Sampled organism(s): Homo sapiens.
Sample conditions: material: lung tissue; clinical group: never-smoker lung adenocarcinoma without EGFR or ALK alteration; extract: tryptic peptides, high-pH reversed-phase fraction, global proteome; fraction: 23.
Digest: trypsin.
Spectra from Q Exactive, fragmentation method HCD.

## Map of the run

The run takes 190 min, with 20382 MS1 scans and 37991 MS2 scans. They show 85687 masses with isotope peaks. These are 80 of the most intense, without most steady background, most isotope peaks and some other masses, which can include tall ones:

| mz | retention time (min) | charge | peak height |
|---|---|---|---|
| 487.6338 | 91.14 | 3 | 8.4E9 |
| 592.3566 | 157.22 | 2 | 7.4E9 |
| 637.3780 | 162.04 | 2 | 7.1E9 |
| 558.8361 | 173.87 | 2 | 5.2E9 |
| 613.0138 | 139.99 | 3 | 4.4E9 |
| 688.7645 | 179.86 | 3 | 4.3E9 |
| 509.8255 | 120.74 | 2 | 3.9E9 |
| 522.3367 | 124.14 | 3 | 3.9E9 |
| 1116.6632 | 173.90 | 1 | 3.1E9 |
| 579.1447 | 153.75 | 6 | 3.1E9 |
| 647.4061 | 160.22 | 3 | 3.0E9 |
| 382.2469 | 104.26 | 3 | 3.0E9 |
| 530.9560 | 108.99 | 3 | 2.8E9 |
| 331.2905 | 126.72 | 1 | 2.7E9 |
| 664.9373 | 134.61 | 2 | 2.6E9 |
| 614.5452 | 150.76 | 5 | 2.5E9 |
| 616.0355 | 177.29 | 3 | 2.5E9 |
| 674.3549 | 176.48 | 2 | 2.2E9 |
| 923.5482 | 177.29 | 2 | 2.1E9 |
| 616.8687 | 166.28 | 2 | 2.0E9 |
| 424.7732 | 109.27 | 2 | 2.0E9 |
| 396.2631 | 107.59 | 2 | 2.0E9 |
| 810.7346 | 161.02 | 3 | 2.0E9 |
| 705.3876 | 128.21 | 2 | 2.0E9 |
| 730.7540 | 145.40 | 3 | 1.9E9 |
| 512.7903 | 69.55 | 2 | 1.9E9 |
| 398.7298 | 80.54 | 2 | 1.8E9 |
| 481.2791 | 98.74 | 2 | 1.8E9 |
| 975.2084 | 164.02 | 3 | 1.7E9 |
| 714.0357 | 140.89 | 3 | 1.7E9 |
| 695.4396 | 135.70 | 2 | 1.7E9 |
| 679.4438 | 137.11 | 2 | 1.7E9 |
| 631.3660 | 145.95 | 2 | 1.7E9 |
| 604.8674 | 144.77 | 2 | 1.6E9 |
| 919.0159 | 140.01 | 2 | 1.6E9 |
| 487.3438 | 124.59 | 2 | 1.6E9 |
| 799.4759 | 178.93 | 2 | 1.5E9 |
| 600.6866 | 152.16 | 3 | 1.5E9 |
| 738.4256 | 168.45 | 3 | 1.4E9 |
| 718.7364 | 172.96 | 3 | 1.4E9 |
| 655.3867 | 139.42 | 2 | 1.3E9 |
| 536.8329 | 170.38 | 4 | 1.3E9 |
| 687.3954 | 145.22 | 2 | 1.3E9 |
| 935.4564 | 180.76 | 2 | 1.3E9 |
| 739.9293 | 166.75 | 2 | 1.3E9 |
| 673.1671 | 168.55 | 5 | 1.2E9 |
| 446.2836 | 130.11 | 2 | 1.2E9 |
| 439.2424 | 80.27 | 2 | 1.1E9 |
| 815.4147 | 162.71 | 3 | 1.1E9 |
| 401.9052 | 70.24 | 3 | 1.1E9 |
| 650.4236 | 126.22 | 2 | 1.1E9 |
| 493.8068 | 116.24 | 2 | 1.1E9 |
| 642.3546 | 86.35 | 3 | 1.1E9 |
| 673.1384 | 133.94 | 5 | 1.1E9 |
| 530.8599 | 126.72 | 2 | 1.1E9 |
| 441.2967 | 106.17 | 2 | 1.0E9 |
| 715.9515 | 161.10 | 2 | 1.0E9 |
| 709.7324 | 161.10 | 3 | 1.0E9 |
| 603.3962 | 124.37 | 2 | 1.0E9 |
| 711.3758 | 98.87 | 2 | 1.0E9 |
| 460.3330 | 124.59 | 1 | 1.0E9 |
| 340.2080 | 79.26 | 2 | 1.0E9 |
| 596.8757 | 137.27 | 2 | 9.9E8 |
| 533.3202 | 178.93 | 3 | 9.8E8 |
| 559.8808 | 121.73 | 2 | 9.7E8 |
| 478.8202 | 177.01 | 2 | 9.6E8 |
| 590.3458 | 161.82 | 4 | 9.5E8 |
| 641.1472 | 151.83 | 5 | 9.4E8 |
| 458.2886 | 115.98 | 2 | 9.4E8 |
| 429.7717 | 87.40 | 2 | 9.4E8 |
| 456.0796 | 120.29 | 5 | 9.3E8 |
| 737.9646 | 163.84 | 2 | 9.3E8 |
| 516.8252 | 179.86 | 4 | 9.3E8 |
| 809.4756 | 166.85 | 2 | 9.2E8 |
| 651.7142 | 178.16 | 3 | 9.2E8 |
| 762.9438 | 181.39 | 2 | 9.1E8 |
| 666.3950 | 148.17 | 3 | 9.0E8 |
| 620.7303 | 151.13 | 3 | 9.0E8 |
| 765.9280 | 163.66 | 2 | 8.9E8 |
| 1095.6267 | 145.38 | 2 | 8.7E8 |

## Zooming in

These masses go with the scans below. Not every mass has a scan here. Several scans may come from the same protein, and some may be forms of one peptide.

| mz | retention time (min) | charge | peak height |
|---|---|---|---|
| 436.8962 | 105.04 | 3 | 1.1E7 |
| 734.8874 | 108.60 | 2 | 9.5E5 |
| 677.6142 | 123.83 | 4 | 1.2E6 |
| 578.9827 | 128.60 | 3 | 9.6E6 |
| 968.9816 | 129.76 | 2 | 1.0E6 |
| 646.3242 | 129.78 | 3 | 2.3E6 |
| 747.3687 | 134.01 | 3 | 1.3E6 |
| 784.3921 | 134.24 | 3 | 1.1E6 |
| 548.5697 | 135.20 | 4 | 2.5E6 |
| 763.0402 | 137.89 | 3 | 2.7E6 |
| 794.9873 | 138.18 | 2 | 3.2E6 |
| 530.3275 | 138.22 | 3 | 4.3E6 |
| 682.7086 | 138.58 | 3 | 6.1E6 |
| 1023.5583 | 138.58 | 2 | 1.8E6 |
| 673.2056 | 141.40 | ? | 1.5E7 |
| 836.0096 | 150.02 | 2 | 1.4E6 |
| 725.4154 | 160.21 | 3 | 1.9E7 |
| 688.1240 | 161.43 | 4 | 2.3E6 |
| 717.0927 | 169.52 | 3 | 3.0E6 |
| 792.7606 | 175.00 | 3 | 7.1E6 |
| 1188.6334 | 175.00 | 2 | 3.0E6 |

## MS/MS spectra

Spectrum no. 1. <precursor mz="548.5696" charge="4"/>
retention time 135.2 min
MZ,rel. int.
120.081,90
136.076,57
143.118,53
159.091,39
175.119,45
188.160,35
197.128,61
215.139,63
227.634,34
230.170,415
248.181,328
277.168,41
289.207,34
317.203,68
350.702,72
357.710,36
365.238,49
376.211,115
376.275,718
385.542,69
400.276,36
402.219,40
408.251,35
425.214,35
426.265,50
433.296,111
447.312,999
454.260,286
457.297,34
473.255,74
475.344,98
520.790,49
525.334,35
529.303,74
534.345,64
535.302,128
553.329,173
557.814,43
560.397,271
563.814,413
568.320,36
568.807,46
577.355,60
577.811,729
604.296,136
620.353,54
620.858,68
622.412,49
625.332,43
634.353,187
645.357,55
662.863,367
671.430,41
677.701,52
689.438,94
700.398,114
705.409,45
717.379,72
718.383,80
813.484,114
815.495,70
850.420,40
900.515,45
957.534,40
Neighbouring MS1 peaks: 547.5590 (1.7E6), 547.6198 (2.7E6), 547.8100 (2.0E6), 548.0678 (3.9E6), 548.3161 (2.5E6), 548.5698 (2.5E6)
What it could be:
* (+229.16)-SHVFLSGM(+15.99)GGLGLEIAK(+229.16) isolated at M+1 - 0.90
What each peak is:
mz,ion
376.275,y1
447.312,y2
560.397,y3
689.438,y4
317.203,b1
454.260,b2
227.634,b2^2+
553.329,b3
277.168,b3^2+
700.398,b4
350.702,b4^2+
813.484,b5
900.515,b6
957.534,b7
671.430,y4-18
289.207,a1
426.265,a2
525.334,a3
120.081,imm F
230.170,whole tag

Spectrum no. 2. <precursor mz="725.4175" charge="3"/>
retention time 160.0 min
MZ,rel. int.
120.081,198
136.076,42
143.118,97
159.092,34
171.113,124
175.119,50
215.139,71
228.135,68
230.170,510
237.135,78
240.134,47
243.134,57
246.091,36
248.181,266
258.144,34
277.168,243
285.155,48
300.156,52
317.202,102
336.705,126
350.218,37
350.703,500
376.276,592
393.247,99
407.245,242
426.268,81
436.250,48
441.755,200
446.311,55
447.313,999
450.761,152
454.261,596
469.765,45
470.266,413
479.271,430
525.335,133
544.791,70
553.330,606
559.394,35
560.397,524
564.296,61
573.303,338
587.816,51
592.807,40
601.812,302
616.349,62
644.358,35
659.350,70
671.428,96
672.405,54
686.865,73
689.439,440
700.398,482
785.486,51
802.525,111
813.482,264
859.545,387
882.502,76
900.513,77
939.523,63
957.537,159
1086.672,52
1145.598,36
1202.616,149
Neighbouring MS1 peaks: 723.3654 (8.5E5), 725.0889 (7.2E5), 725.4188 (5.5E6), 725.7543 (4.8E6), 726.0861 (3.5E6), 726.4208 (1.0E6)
What it could be:
* (+229.16)-SHVFLSGMGGLGLEIAK(+229.16) - 0.99
What each peak is:
mz,ion
376.276,y1
447.313,y2
560.397,y3
689.439,y4
802.525,y5
859.545,y6
1086.672,y9
317.202,b1
454.261,b2
553.330,b3
277.168,b3^2+
700.398,b4
350.703,b4^2+
813.482,b5
407.245,b5^2+
900.513,b6
450.761,b6^2+
957.537,b7
479.271,b7^2+
544.791,b8^2+
1145.598,b9
573.303,b9^2+
1202.616,b10
601.812,b10^2+
686.865,b12^2+
671.428,y4-18
436.250,b2-18
882.502,b6-18
441.755,b6-18^2+
939.523,b7-18
470.266,b7-18^2+
564.296,b9-18^2+
592.807,b10-18^2+
426.268,a2
525.335,a3
672.405,a4
785.486,a5
143.118,GL-28 internal
171.113,GL internal
215.139,LE-28 internal
228.135,GGL internal
237.135,HV internal
240.134,LSG-18 internal
243.134,LE internal
246.091,GMG internal
258.144,LSG internal
285.155,GGLG internal
300.156,GLE internal
120.081,imm F
230.170,whole tag

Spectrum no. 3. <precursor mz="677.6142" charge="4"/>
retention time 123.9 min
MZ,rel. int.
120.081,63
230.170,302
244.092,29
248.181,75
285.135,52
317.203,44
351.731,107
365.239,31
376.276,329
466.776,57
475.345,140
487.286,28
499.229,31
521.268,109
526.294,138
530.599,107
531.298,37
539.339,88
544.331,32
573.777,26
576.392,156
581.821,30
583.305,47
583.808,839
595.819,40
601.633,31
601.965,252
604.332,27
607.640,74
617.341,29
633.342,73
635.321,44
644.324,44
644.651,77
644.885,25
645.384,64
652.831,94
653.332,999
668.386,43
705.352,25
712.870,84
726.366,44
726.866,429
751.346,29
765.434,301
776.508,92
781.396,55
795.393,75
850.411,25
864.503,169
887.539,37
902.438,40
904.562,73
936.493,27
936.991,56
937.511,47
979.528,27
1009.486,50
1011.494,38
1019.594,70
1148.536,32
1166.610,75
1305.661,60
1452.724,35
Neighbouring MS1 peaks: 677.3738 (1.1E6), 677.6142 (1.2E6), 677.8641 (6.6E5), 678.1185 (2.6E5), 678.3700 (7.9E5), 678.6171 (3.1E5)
What it could be:
* (+229.16)-K(+229.16)DTEEEDFHVDQVTTVK(+229.16) - 0.99
What each peak is:
mz,ion
376.276,y1
475.345,y2
576.392,y3
776.508,y5
904.562,y6
1019.594,y7
351.731,b2^2+
466.776,b4^2+
531.298,b5^2+
595.819,b6^2+
1305.661,b7
653.332,b7^2+
1452.724,b8
726.866,b8^2+
795.393,b9^2+
530.599,b9^3+
902.438,b11^2+
601.965,b11^3+
644.651,b12^3+
887.539,y6-17
644.324,b7-18^2+
244.092,DQ internal
285.135,FH internal
499.229,DFHV internal
120.081,imm F
230.170,whole tag

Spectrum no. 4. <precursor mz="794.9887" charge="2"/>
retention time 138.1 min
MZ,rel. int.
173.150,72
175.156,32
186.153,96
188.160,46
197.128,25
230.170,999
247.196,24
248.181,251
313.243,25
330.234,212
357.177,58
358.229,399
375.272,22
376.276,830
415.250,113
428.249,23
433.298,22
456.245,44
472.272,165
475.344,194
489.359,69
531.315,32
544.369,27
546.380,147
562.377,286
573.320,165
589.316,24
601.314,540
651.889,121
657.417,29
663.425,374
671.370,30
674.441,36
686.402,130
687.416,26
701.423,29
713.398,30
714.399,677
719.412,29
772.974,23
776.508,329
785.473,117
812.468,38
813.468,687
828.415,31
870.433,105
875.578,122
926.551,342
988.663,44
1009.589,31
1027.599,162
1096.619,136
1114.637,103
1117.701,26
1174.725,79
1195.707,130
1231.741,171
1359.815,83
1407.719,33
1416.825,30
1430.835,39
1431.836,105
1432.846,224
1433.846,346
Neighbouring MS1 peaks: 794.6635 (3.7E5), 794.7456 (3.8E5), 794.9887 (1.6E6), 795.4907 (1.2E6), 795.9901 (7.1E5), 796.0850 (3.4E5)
What it could be:
* (+229.16)-QGGELVITSVK(+229.16) - 0.99
What each peak is:
mz,ion
376.276,y1
475.344,y2
562.377,y3
663.425,y4
776.508,y5
875.578,y6
988.663,y7
1117.701,y8
1174.725,y9
1231.741,y10
358.229,b1
415.250,b2
472.272,b3
601.314,b4
714.399,b5
813.468,b6
926.551,b7
1027.599,b8
1114.637,b9
544.369,y3-18
1009.589,b8-18
1096.619,b9-18
330.234,a1
573.320,a4
686.402,a5
785.473,a6
357.177,GGEL internal
230.170,whole tag

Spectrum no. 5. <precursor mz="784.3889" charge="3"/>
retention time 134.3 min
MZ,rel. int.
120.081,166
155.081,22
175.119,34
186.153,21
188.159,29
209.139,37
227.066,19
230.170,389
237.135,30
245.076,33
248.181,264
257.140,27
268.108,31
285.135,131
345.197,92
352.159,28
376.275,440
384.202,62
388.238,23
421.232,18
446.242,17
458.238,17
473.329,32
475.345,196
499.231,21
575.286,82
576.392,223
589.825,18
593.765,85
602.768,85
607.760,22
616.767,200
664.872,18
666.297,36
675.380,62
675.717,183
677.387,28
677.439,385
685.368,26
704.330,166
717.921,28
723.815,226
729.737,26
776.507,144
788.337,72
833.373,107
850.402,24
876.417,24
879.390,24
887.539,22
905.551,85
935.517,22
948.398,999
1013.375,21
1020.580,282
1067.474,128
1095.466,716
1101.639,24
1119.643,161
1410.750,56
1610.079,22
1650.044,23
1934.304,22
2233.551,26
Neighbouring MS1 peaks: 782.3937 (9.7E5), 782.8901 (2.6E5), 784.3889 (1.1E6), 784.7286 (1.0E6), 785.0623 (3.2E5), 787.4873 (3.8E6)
Compared with scan 3, this peptide measures about 356.28 Da lighter. Recurring here: scan 3's y1, y2, y3 and y5.
What it could be:
* (+229.16)-DTEEEDFHVDQ(+0.98)VTTVK(+229.16) - 0.90
What each peak is:
mz,ion
376.275,y1
475.345,y2
576.392,y3
677.439,y4
776.507,y5
905.551,y6
1020.580,y7
1119.643,y8
345.197,b1
446.242,b2
575.286,b3
704.330,b4
833.373,b5
948.398,b6
1095.466,b7
616.767,b8^2+
666.297,b9^2+
723.815,b10^2+
788.337,b11^2+
887.539,y6-18
1101.639,y8-18
607.760,b8-18^2+
879.390,b13-18^2+
1067.474,a7
209.139,HV-28 internal
227.066,ED-18 internal
237.135,HV internal
245.076,ED internal
257.140,FH-28 internal
285.135,FH internal
352.159,HVD internal
384.202,FHV internal
499.231,DFHV internal
120.081,imm F
230.170,whole tag

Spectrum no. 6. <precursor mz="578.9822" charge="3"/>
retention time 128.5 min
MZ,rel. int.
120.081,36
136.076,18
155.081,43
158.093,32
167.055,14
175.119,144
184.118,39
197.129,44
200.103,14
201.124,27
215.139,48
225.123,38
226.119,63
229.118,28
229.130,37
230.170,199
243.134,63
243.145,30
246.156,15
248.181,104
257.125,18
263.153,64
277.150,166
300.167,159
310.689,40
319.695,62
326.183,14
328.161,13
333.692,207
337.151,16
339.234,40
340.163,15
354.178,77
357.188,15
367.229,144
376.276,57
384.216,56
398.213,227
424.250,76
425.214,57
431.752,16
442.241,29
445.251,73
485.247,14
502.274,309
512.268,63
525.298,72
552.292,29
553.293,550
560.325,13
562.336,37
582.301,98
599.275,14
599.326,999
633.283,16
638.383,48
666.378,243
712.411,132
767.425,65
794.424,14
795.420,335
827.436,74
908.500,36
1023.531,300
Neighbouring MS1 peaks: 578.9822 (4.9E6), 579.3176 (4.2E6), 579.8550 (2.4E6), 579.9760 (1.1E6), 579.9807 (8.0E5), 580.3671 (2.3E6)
What it could be:
* (+229.16)-HGELELDIPGAQAR - 0.99
What each peak is:
mz,ion
175.119,y1
246.156,y2
445.251,y4
502.274,y5
599.326,y6
300.167,y6^2+
712.411,y7
827.436,y8
367.229,b1
184.118,b1^2+
424.250,b2
553.293,b3
277.150,b3^2+
666.378,b4
333.692,b4^2+
795.420,b5
398.213,b5^2+
908.500,b6
1023.531,b7
512.268,b7^2+
158.093,y1-17
229.130,y2-17
357.188,y3-17
485.247,y5-17
582.301,y6-17
339.234,a1
525.298,a3
638.383,a4
767.425,a5
155.081,PG internal
200.103,AQ internal
201.124,LD-28 internal
215.139,EL-28 internal
225.123,EL-18 internal
226.119,PGA internal
229.118,LD internal
243.134,EL internal
257.125,GAQ internal
328.161,GAQA internal
354.178,PGAQ internal
425.214,PGAQA internal
230.170,whole tag

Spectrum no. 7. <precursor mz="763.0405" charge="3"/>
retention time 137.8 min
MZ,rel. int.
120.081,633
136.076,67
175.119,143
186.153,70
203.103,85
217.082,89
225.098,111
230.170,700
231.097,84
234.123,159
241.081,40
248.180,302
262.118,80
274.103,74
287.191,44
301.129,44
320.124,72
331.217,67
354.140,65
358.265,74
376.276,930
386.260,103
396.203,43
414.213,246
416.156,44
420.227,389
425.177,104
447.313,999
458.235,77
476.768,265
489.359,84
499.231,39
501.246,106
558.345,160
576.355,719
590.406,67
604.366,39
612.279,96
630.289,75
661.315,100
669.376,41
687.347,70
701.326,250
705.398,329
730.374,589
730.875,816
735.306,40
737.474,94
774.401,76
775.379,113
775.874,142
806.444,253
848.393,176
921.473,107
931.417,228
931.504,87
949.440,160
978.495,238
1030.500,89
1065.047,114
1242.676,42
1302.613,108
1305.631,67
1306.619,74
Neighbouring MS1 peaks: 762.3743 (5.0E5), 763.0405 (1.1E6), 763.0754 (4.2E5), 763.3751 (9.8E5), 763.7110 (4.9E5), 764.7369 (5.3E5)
What it could be:
* LYHSEAFTVNFGDTEEAK(+229.16) - 0.99
What each peak is:
mz,ion
376.276,y1
447.313,y2
576.355,y3
705.398,y4
806.444,y5
921.473,y6
978.495,y7
414.213,b3
501.246,b4
630.289,b5
701.326,b6
848.393,b7
949.440,b8
358.265,y1-18
558.345,y3-18
396.203,b3-18
612.279,b5-18
1030.500,b9-18
203.103,TE-28 internal
217.082,SE internal
225.098,HS internal
231.097,TE internal
234.123,NF-28 internal
262.118,NF internal
274.103,GDT internal
301.129,YH internal
320.124,FGD internal
354.140,HSE internal
425.177,HSEA internal
120.081,imm F
136.076,imm Y
230.170,whole tag

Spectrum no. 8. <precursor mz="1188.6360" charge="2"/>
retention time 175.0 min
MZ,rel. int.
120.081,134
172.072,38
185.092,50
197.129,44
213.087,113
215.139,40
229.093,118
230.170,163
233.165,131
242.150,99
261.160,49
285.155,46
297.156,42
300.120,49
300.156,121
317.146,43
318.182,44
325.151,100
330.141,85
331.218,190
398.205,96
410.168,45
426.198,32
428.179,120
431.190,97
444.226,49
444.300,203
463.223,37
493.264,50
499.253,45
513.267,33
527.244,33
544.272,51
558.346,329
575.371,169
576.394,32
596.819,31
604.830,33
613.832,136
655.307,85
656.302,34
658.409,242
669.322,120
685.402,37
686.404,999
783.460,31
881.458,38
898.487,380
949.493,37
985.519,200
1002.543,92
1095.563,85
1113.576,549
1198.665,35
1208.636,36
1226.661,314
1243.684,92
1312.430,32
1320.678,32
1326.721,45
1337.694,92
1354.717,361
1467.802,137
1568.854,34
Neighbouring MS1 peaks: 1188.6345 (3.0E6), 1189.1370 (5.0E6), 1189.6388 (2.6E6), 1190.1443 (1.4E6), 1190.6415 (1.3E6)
What it could be:
* (+229.16)-TLNQPDSQLQLTTGNGLFLS - 0.99
What each peak is:
mz,ion
331.218,b1
444.300,b2
558.346,b3
686.404,b4
783.460,b5
898.487,b6
985.519,b7
1113.576,b8
1226.661,b9
1354.717,b10
1467.802,b11
1568.854,b12
881.458,b6-17
1095.563,b8-18
1337.694,b10-17
658.409,a4
1198.665,a9
1326.721,a10
172.072,GN internal
185.092,PD-28 internal
197.129,LT-18 internal
213.087,PD internal
215.139,LT internal
229.093,GNG internal
233.165,LF-28 internal
242.150,QL internal
261.160,LF internal
285.155,NGL internal
300.120,PDS internal
318.182,GLF internal
330.141,TGNG internal
428.179,QPDS internal
669.322,PDSQLQ internal
120.081,imm F
230.170,whole tag

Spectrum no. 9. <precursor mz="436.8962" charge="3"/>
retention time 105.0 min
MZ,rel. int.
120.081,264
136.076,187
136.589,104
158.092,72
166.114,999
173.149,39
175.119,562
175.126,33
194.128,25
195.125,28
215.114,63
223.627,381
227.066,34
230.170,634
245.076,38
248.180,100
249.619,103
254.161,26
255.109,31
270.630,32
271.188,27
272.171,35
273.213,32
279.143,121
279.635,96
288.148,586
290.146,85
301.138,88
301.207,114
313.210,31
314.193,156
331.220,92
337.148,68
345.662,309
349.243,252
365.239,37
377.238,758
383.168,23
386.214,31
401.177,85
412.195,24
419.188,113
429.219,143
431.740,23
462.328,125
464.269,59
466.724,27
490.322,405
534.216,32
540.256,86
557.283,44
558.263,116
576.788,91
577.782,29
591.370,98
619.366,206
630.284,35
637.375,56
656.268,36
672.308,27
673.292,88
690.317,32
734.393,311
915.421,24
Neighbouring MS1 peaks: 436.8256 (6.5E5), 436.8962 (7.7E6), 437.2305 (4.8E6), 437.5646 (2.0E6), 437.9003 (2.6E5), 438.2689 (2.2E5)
What it could be:
* (+229.16)-FLEN(+0.98)EDRR - 0.99
What each peak is:
mz,ion
175.119,y1
331.220,y2
166.114,y2^2+
223.627,y3^2+
288.148,y4^2+
690.317,y5
345.662,y5^2+
466.724,y7^2+
377.238,b1
490.322,b2
619.366,b3
734.393,b4
158.092,y1-17
313.210,y2-18
314.193,y2-17
429.219,y3-17
215.114,y3-17^2+
557.283,y4-18
558.263,y4-17
279.143,y4-18^2+
279.635,y4-17^2+
672.308,y5-18
673.292,y5-17
337.148,y5-17^2+
401.177,y6-18^2+
915.421,y7-17
349.243,a1
462.328,a2
591.370,a3
227.066,EN(+0.98)-18 internal
245.076,EN(+0.98) internal
120.081,imm F
230.170,whole tag

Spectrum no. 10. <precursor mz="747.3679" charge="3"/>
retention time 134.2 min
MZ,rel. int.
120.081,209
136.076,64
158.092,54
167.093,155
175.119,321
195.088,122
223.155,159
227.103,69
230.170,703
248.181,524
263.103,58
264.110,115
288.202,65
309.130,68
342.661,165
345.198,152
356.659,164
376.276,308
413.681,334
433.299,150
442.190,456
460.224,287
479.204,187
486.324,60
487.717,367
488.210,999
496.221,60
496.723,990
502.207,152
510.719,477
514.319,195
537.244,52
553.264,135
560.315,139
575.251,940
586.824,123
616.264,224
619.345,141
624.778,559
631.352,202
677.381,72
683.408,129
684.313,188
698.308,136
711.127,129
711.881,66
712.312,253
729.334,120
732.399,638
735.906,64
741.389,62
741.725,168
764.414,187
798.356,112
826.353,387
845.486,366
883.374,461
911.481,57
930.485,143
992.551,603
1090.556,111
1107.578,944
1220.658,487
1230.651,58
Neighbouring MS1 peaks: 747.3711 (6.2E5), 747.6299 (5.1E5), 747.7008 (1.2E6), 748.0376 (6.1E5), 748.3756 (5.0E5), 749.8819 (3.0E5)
What it could be:
* (+229.16)-DDDHNGHIDFITAASNLR - 0.99
What each peak is:
mz,ion
175.119,y1
288.202,y2
560.315,y5
631.352,y6
732.399,y7
845.486,y8
992.551,y9
1107.578,y10
1220.658,y11
345.198,b1
460.224,b2
575.251,b3
712.312,b4
356.659,b4^2+
826.353,b5
413.681,b5^2+
883.374,b6
442.190,b6^2+
510.719,b7^2+
624.778,b9^2+
698.308,b10^2+
158.092,y1-17
1090.556,y10-17
502.207,b7-17^2+
616.264,b9-17^2+
684.313,a4
798.356,a5
167.093,GH-28 internal
195.088,GH internal
263.103,DF internal
309.130,HNG internal
120.081,imm F
230.170,whole tag

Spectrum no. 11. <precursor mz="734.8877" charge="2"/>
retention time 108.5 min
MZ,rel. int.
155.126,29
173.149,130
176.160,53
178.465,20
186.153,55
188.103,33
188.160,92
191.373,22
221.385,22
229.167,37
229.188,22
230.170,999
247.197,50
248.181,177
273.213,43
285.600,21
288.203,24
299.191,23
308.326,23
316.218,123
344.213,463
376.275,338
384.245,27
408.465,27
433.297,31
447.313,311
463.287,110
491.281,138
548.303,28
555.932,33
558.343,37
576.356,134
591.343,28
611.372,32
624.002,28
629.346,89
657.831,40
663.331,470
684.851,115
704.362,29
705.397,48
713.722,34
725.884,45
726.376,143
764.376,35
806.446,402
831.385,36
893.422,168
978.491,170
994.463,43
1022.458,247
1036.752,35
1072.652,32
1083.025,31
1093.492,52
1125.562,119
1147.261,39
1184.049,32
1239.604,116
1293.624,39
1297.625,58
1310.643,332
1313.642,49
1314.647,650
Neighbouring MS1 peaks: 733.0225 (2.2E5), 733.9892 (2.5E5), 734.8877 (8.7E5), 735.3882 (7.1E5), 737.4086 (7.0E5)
Against scan 7, this peptide measures about 818.34 Da lighter. Recurring here: that scan's y1, y2, y3, y4, y5 and y7.
What it could be:
* (+229.16)-NFGDTEEAK(+229.16) - 0.99
What each peak is:
mz,ion
376.275,y1
447.313,y2
576.356,y3
705.397,y4
806.446,y5
978.491,y7
1125.562,y8
344.213,b1
491.281,b2
548.303,b3
663.331,b4
764.376,b5
893.422,b6
1022.458,b7
1093.492,b8
558.343,y3-18
316.218,a1
463.287,a2
994.463,a7
725.884,prec-18^2+
726.376,prec-17^2+
230.170,whole tag

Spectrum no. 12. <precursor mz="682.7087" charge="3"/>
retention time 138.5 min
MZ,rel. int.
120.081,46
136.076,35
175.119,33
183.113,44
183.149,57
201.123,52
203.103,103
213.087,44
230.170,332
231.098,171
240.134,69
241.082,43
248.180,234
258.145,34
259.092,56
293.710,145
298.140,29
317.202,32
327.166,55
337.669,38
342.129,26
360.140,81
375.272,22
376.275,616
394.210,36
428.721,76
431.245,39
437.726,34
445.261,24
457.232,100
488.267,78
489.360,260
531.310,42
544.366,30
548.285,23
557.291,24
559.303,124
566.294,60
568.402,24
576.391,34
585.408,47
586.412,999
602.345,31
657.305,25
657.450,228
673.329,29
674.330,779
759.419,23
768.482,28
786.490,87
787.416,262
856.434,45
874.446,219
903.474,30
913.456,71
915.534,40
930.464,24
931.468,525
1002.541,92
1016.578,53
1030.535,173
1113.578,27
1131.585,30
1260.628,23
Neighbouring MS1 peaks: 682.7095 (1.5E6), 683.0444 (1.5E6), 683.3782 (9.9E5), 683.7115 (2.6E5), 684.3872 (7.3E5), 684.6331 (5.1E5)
What it could be:
* (+229.16)-SNGADLSGVTEEAPLK(+229.16) - 0.99
What each peak is:
mz,ion
376.275,y1
489.360,y2
586.412,y3
293.710,y3^2+
657.450,y4
786.490,y5
915.534,y6
1016.578,y7
317.202,b1
431.245,b2
488.267,b3
559.303,b4
674.330,b5
787.416,b6
874.446,b7
931.468,b8
1030.535,b9
1131.585,b10
1260.628,b11
568.402,y3-18
768.482,y5-18
657.305,b5-17
856.434,b7-18
913.456,b8-18
1113.578,b10-18
531.310,a4
759.419,a6
903.474,a8
1002.541,a9
183.113,LS-18 internal
201.123,LS internal
203.103,TE-28 internal
213.087,TE-18 internal
231.098,TE internal
240.134,LSG-18 internal
241.082,EE-18 internal
258.145,LSG internal
259.092,EE internal
298.140,EAP internal
342.129,TEE-18 internal
360.140,TEE internal
230.170,whole tag

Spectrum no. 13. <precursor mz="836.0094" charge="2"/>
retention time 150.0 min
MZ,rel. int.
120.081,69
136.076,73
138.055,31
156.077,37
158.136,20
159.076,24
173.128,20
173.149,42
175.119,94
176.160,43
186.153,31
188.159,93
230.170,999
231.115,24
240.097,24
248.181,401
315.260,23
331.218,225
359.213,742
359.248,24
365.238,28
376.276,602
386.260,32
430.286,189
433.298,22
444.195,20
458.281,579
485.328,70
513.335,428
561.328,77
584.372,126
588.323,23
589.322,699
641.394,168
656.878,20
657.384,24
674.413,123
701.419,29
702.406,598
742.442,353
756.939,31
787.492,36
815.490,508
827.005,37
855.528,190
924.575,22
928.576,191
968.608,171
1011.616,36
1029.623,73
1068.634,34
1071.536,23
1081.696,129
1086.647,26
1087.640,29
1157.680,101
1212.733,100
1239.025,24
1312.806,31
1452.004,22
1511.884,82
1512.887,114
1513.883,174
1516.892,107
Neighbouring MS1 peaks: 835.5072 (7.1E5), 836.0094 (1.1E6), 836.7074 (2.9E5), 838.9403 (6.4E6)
What it could be:
* (+229.16)-EVMILITGAHK(+229.16) isolated at M+1 - 0.99
What each peak is:
mz,ion
376.276,y1
513.335,y2
584.372,y3
641.394,y4
742.442,y5
855.528,y6
968.608,y7
1081.696,y8
1212.733,y9
359.213,b1
458.281,b2
589.322,b3
702.406,b4
815.490,b5
928.576,b6
1029.623,b7
1086.647,b8
1157.680,b9
359.248,y1-17
1011.616,b7-18
1068.634,b8-18
331.218,a1
430.286,a2
561.328,a3
674.413,a4
787.492,a5
159.076,TG internal
231.115,VM internal
230.170,whole tag

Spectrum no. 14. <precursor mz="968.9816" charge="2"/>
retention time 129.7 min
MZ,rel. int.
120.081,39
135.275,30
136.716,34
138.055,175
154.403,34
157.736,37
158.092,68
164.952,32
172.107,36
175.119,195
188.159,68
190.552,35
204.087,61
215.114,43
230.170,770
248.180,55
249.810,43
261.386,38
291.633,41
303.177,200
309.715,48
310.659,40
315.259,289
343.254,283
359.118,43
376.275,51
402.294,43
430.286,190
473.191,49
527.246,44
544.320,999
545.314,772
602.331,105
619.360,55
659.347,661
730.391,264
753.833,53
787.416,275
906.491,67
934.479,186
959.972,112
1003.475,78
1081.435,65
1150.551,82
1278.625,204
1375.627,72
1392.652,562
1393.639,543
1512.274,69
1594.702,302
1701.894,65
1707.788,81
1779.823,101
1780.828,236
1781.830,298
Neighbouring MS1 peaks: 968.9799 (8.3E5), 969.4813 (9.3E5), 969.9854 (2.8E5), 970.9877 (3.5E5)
What it could be:
* (+229.16)-LSDGQGFTQDDIQAGR - 0.99
What each peak is:
mz,ion
175.119,y1
303.177,y3
544.320,y5
659.347,y6
1003.475,y9
1150.551,y10
1392.652,y13
1594.702,y15
343.254,b1
430.286,b2
545.314,b3
602.331,b4
730.391,b5
787.416,b6
934.479,b7
1278.625,b10
1393.639,b11
158.092,y1-17
215.114,y2-17
1375.627,b11-18
315.259,a1
402.294,a2
906.491,a7
959.972,prec-18^2+
359.118,QDD internal
120.081,imm F
230.170,whole tag

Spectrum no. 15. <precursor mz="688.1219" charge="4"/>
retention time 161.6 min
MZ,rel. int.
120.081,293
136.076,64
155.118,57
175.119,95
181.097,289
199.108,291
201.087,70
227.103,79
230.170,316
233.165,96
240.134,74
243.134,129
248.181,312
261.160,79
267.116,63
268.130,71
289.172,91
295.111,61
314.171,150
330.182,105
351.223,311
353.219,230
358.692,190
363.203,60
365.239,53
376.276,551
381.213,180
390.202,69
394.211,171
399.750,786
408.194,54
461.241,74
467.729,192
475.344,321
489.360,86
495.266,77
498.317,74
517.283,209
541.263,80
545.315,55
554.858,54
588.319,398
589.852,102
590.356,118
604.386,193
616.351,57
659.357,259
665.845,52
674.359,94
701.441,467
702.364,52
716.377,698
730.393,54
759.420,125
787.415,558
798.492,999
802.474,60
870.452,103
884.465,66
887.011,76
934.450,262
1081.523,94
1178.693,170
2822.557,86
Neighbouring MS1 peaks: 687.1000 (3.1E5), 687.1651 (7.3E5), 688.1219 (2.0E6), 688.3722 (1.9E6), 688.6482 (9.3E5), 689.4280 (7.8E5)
What it could be:
* (+229.16)-GTEAAGAM(+15.99)FLEAIPM(+15.99)SIPPEVK(+229.16) - 0.99
What each peak is:
mz,ion
376.276,y1
475.344,y2
604.386,y3
701.441,y4
351.223,y4^2+
798.492,y5
399.750,y5^2+
517.283,b3
588.319,b4
659.357,b5
716.377,b6
787.415,b7
934.450,b8
1081.523,b9
1178.693,y9-64
870.452,b8-64
759.420,a7
199.108,PE-28 internal
201.087,EA internal
227.103,PE internal
233.165,FL-28 internal
243.134,LE internal
261.160,FL internal
267.116,M(+15.99)F-28 internal
295.111,M(+15.99)F internal
314.171,LEA internal
390.202,FLE internal
408.194,M(+15.99)FL internal
461.241,FLEA internal
120.081,imm F
230.170,whole tag

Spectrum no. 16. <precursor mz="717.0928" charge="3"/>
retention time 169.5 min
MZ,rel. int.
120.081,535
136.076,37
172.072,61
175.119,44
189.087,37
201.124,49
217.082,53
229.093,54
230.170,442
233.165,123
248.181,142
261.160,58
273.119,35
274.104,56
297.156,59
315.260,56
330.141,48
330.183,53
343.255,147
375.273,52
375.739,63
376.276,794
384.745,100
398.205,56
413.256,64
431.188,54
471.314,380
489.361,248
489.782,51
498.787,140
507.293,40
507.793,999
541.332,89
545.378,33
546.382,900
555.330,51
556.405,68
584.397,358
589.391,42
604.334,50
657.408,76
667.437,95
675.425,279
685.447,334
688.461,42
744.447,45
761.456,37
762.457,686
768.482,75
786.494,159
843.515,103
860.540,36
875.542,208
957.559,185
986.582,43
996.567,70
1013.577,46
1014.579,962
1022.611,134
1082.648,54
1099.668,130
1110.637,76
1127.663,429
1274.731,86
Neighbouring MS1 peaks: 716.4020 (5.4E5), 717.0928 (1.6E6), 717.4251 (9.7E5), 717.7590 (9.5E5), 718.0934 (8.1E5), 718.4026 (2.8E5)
What it could be:
* (+229.16)-LQLTTGNGLFLSEGLK(+229.16) - 0.99
What each peak is:
mz,ion
376.276,y1
489.361,y2
546.382,y3
675.425,y4
762.457,y5
875.542,y6
1022.611,y7
343.255,b1
471.314,b2
584.397,b3
685.447,b4
786.494,b5
843.515,b6
957.559,b7
1014.579,b8
1127.663,b9
1274.731,b10
657.408,y4-18
744.447,y5-18
667.437,b4-18
768.482,b5-18
996.567,b8-18
1110.637,b9-17
315.260,a1
556.405,a3
986.582,a8
1099.668,a9
172.072,GN internal
189.087,SE-28 internal
201.124,LS internal
217.082,SE internal
229.093,GNG internal
233.165,LF-28 internal
261.160,LF internal
273.119,TGN internal
274.104,SEG internal
330.141,TGNG internal
120.081,imm F
230.170,whole tag

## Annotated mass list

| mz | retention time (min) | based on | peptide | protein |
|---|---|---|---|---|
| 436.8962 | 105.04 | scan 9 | (+229.16)-FLEN(+0.98)EDRR | SERPINA1 |
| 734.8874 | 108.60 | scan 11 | (+229.16)-NFGDTEEAK(+229.16) | SERPINA1 |
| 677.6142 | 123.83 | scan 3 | (+229.16)-K(+229.16)DTEEEDFHVDQVTTVK(+229.16) | SERPINA1 |
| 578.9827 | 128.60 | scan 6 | (+229.16)-HGELELDIPGAQAR | CSPG4 |
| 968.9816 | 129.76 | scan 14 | (+229.16)-LSDGQGFTQDDIQAGR | CSPG4 |
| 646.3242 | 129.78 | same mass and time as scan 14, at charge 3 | (+229.16)-LSDGQGFTQDDIQAGR | CSPG4 |
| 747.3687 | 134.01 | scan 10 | (+229.16)-DDDHNGHIDFITAASNLR | UBA6 |
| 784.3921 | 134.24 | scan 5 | (+229.16)-DTEEEDFHVDQ(+0.98)VTTVK(+229.16) | SERPINA1 |
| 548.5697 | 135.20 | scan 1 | (+229.16)-SHVFLSGM(+15.99)GGLGLEIAK(+229.16) isolated at M+1 | UBA6 |
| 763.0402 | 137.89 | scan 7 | LYHSEAFTVNFGDTEEAK(+229.16) | SERPINA1 |
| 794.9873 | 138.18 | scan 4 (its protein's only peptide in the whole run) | (+229.16)-QGGELVITSVK(+229.16) | SFRP2 (rests on one peptide) |
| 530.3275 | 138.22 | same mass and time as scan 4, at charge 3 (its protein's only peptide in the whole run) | (+229.16)-QGGELVITSVK(+229.16) | SFRP2 (rests on one peptide) |
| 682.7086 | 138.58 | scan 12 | (+229.16)-SNGADLSGVTEEAPLK(+229.16) | SERPINA1 |
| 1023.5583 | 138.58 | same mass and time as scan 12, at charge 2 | (+229.16)-SNGADLSGVTEEAPLK(+229.16) | SERPINA1 |
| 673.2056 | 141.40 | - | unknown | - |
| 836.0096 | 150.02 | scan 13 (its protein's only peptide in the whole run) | (+229.16)-EVMILITGAHK(+229.16) isolated at M+1 | GNPDA1 (or a close relative) (rests on one peptide) |
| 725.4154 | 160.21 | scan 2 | (+229.16)-SHVFLSGMGGLGLEIAK(+229.16) | UBA6 |
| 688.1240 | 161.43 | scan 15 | (+229.16)-GTEAAGAM(+15.99)FLEAIPM(+15.99)SIPPEVK(+229.16) | SERPINA1 |
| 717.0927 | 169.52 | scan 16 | (+229.16)-LQLTTGNGLFLSEGLK(+229.16) | SERPINA1 |
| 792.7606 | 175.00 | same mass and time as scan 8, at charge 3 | (+229.16)-TLNQPDSQLQLTTGNGLFLS | SERPINA1 |
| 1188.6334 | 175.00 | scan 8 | (+229.16)-TLNQPDSQLQLTTGNGLFLS | SERPINA1 |

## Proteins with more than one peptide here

- Scans 1, 2 and 10: 2 peptides of Ubiquitin-like modifier-activating enzyme 6 (UBA6, A0AVT1). These scans cover residues 62-78 and 852-869 of its 1052 residues.
- Scans 3, 5, 7, 8, 9, 11, 12, 15 and 16: 9 peptides of Alpha-1-antitrypsin (SERPINA1, P01009). These scans cover residues 126-149, 161-178, 225-241, 299-306, 337-352 and 368-389 of its 418 residues.
- Scans 6 and 14: 2 peptides of Chondroitin sulfate proteoglycan 4 (CSPG4, Q6UVK1). These scans cover residues 478-491 and 841-856 of its 2322 residues.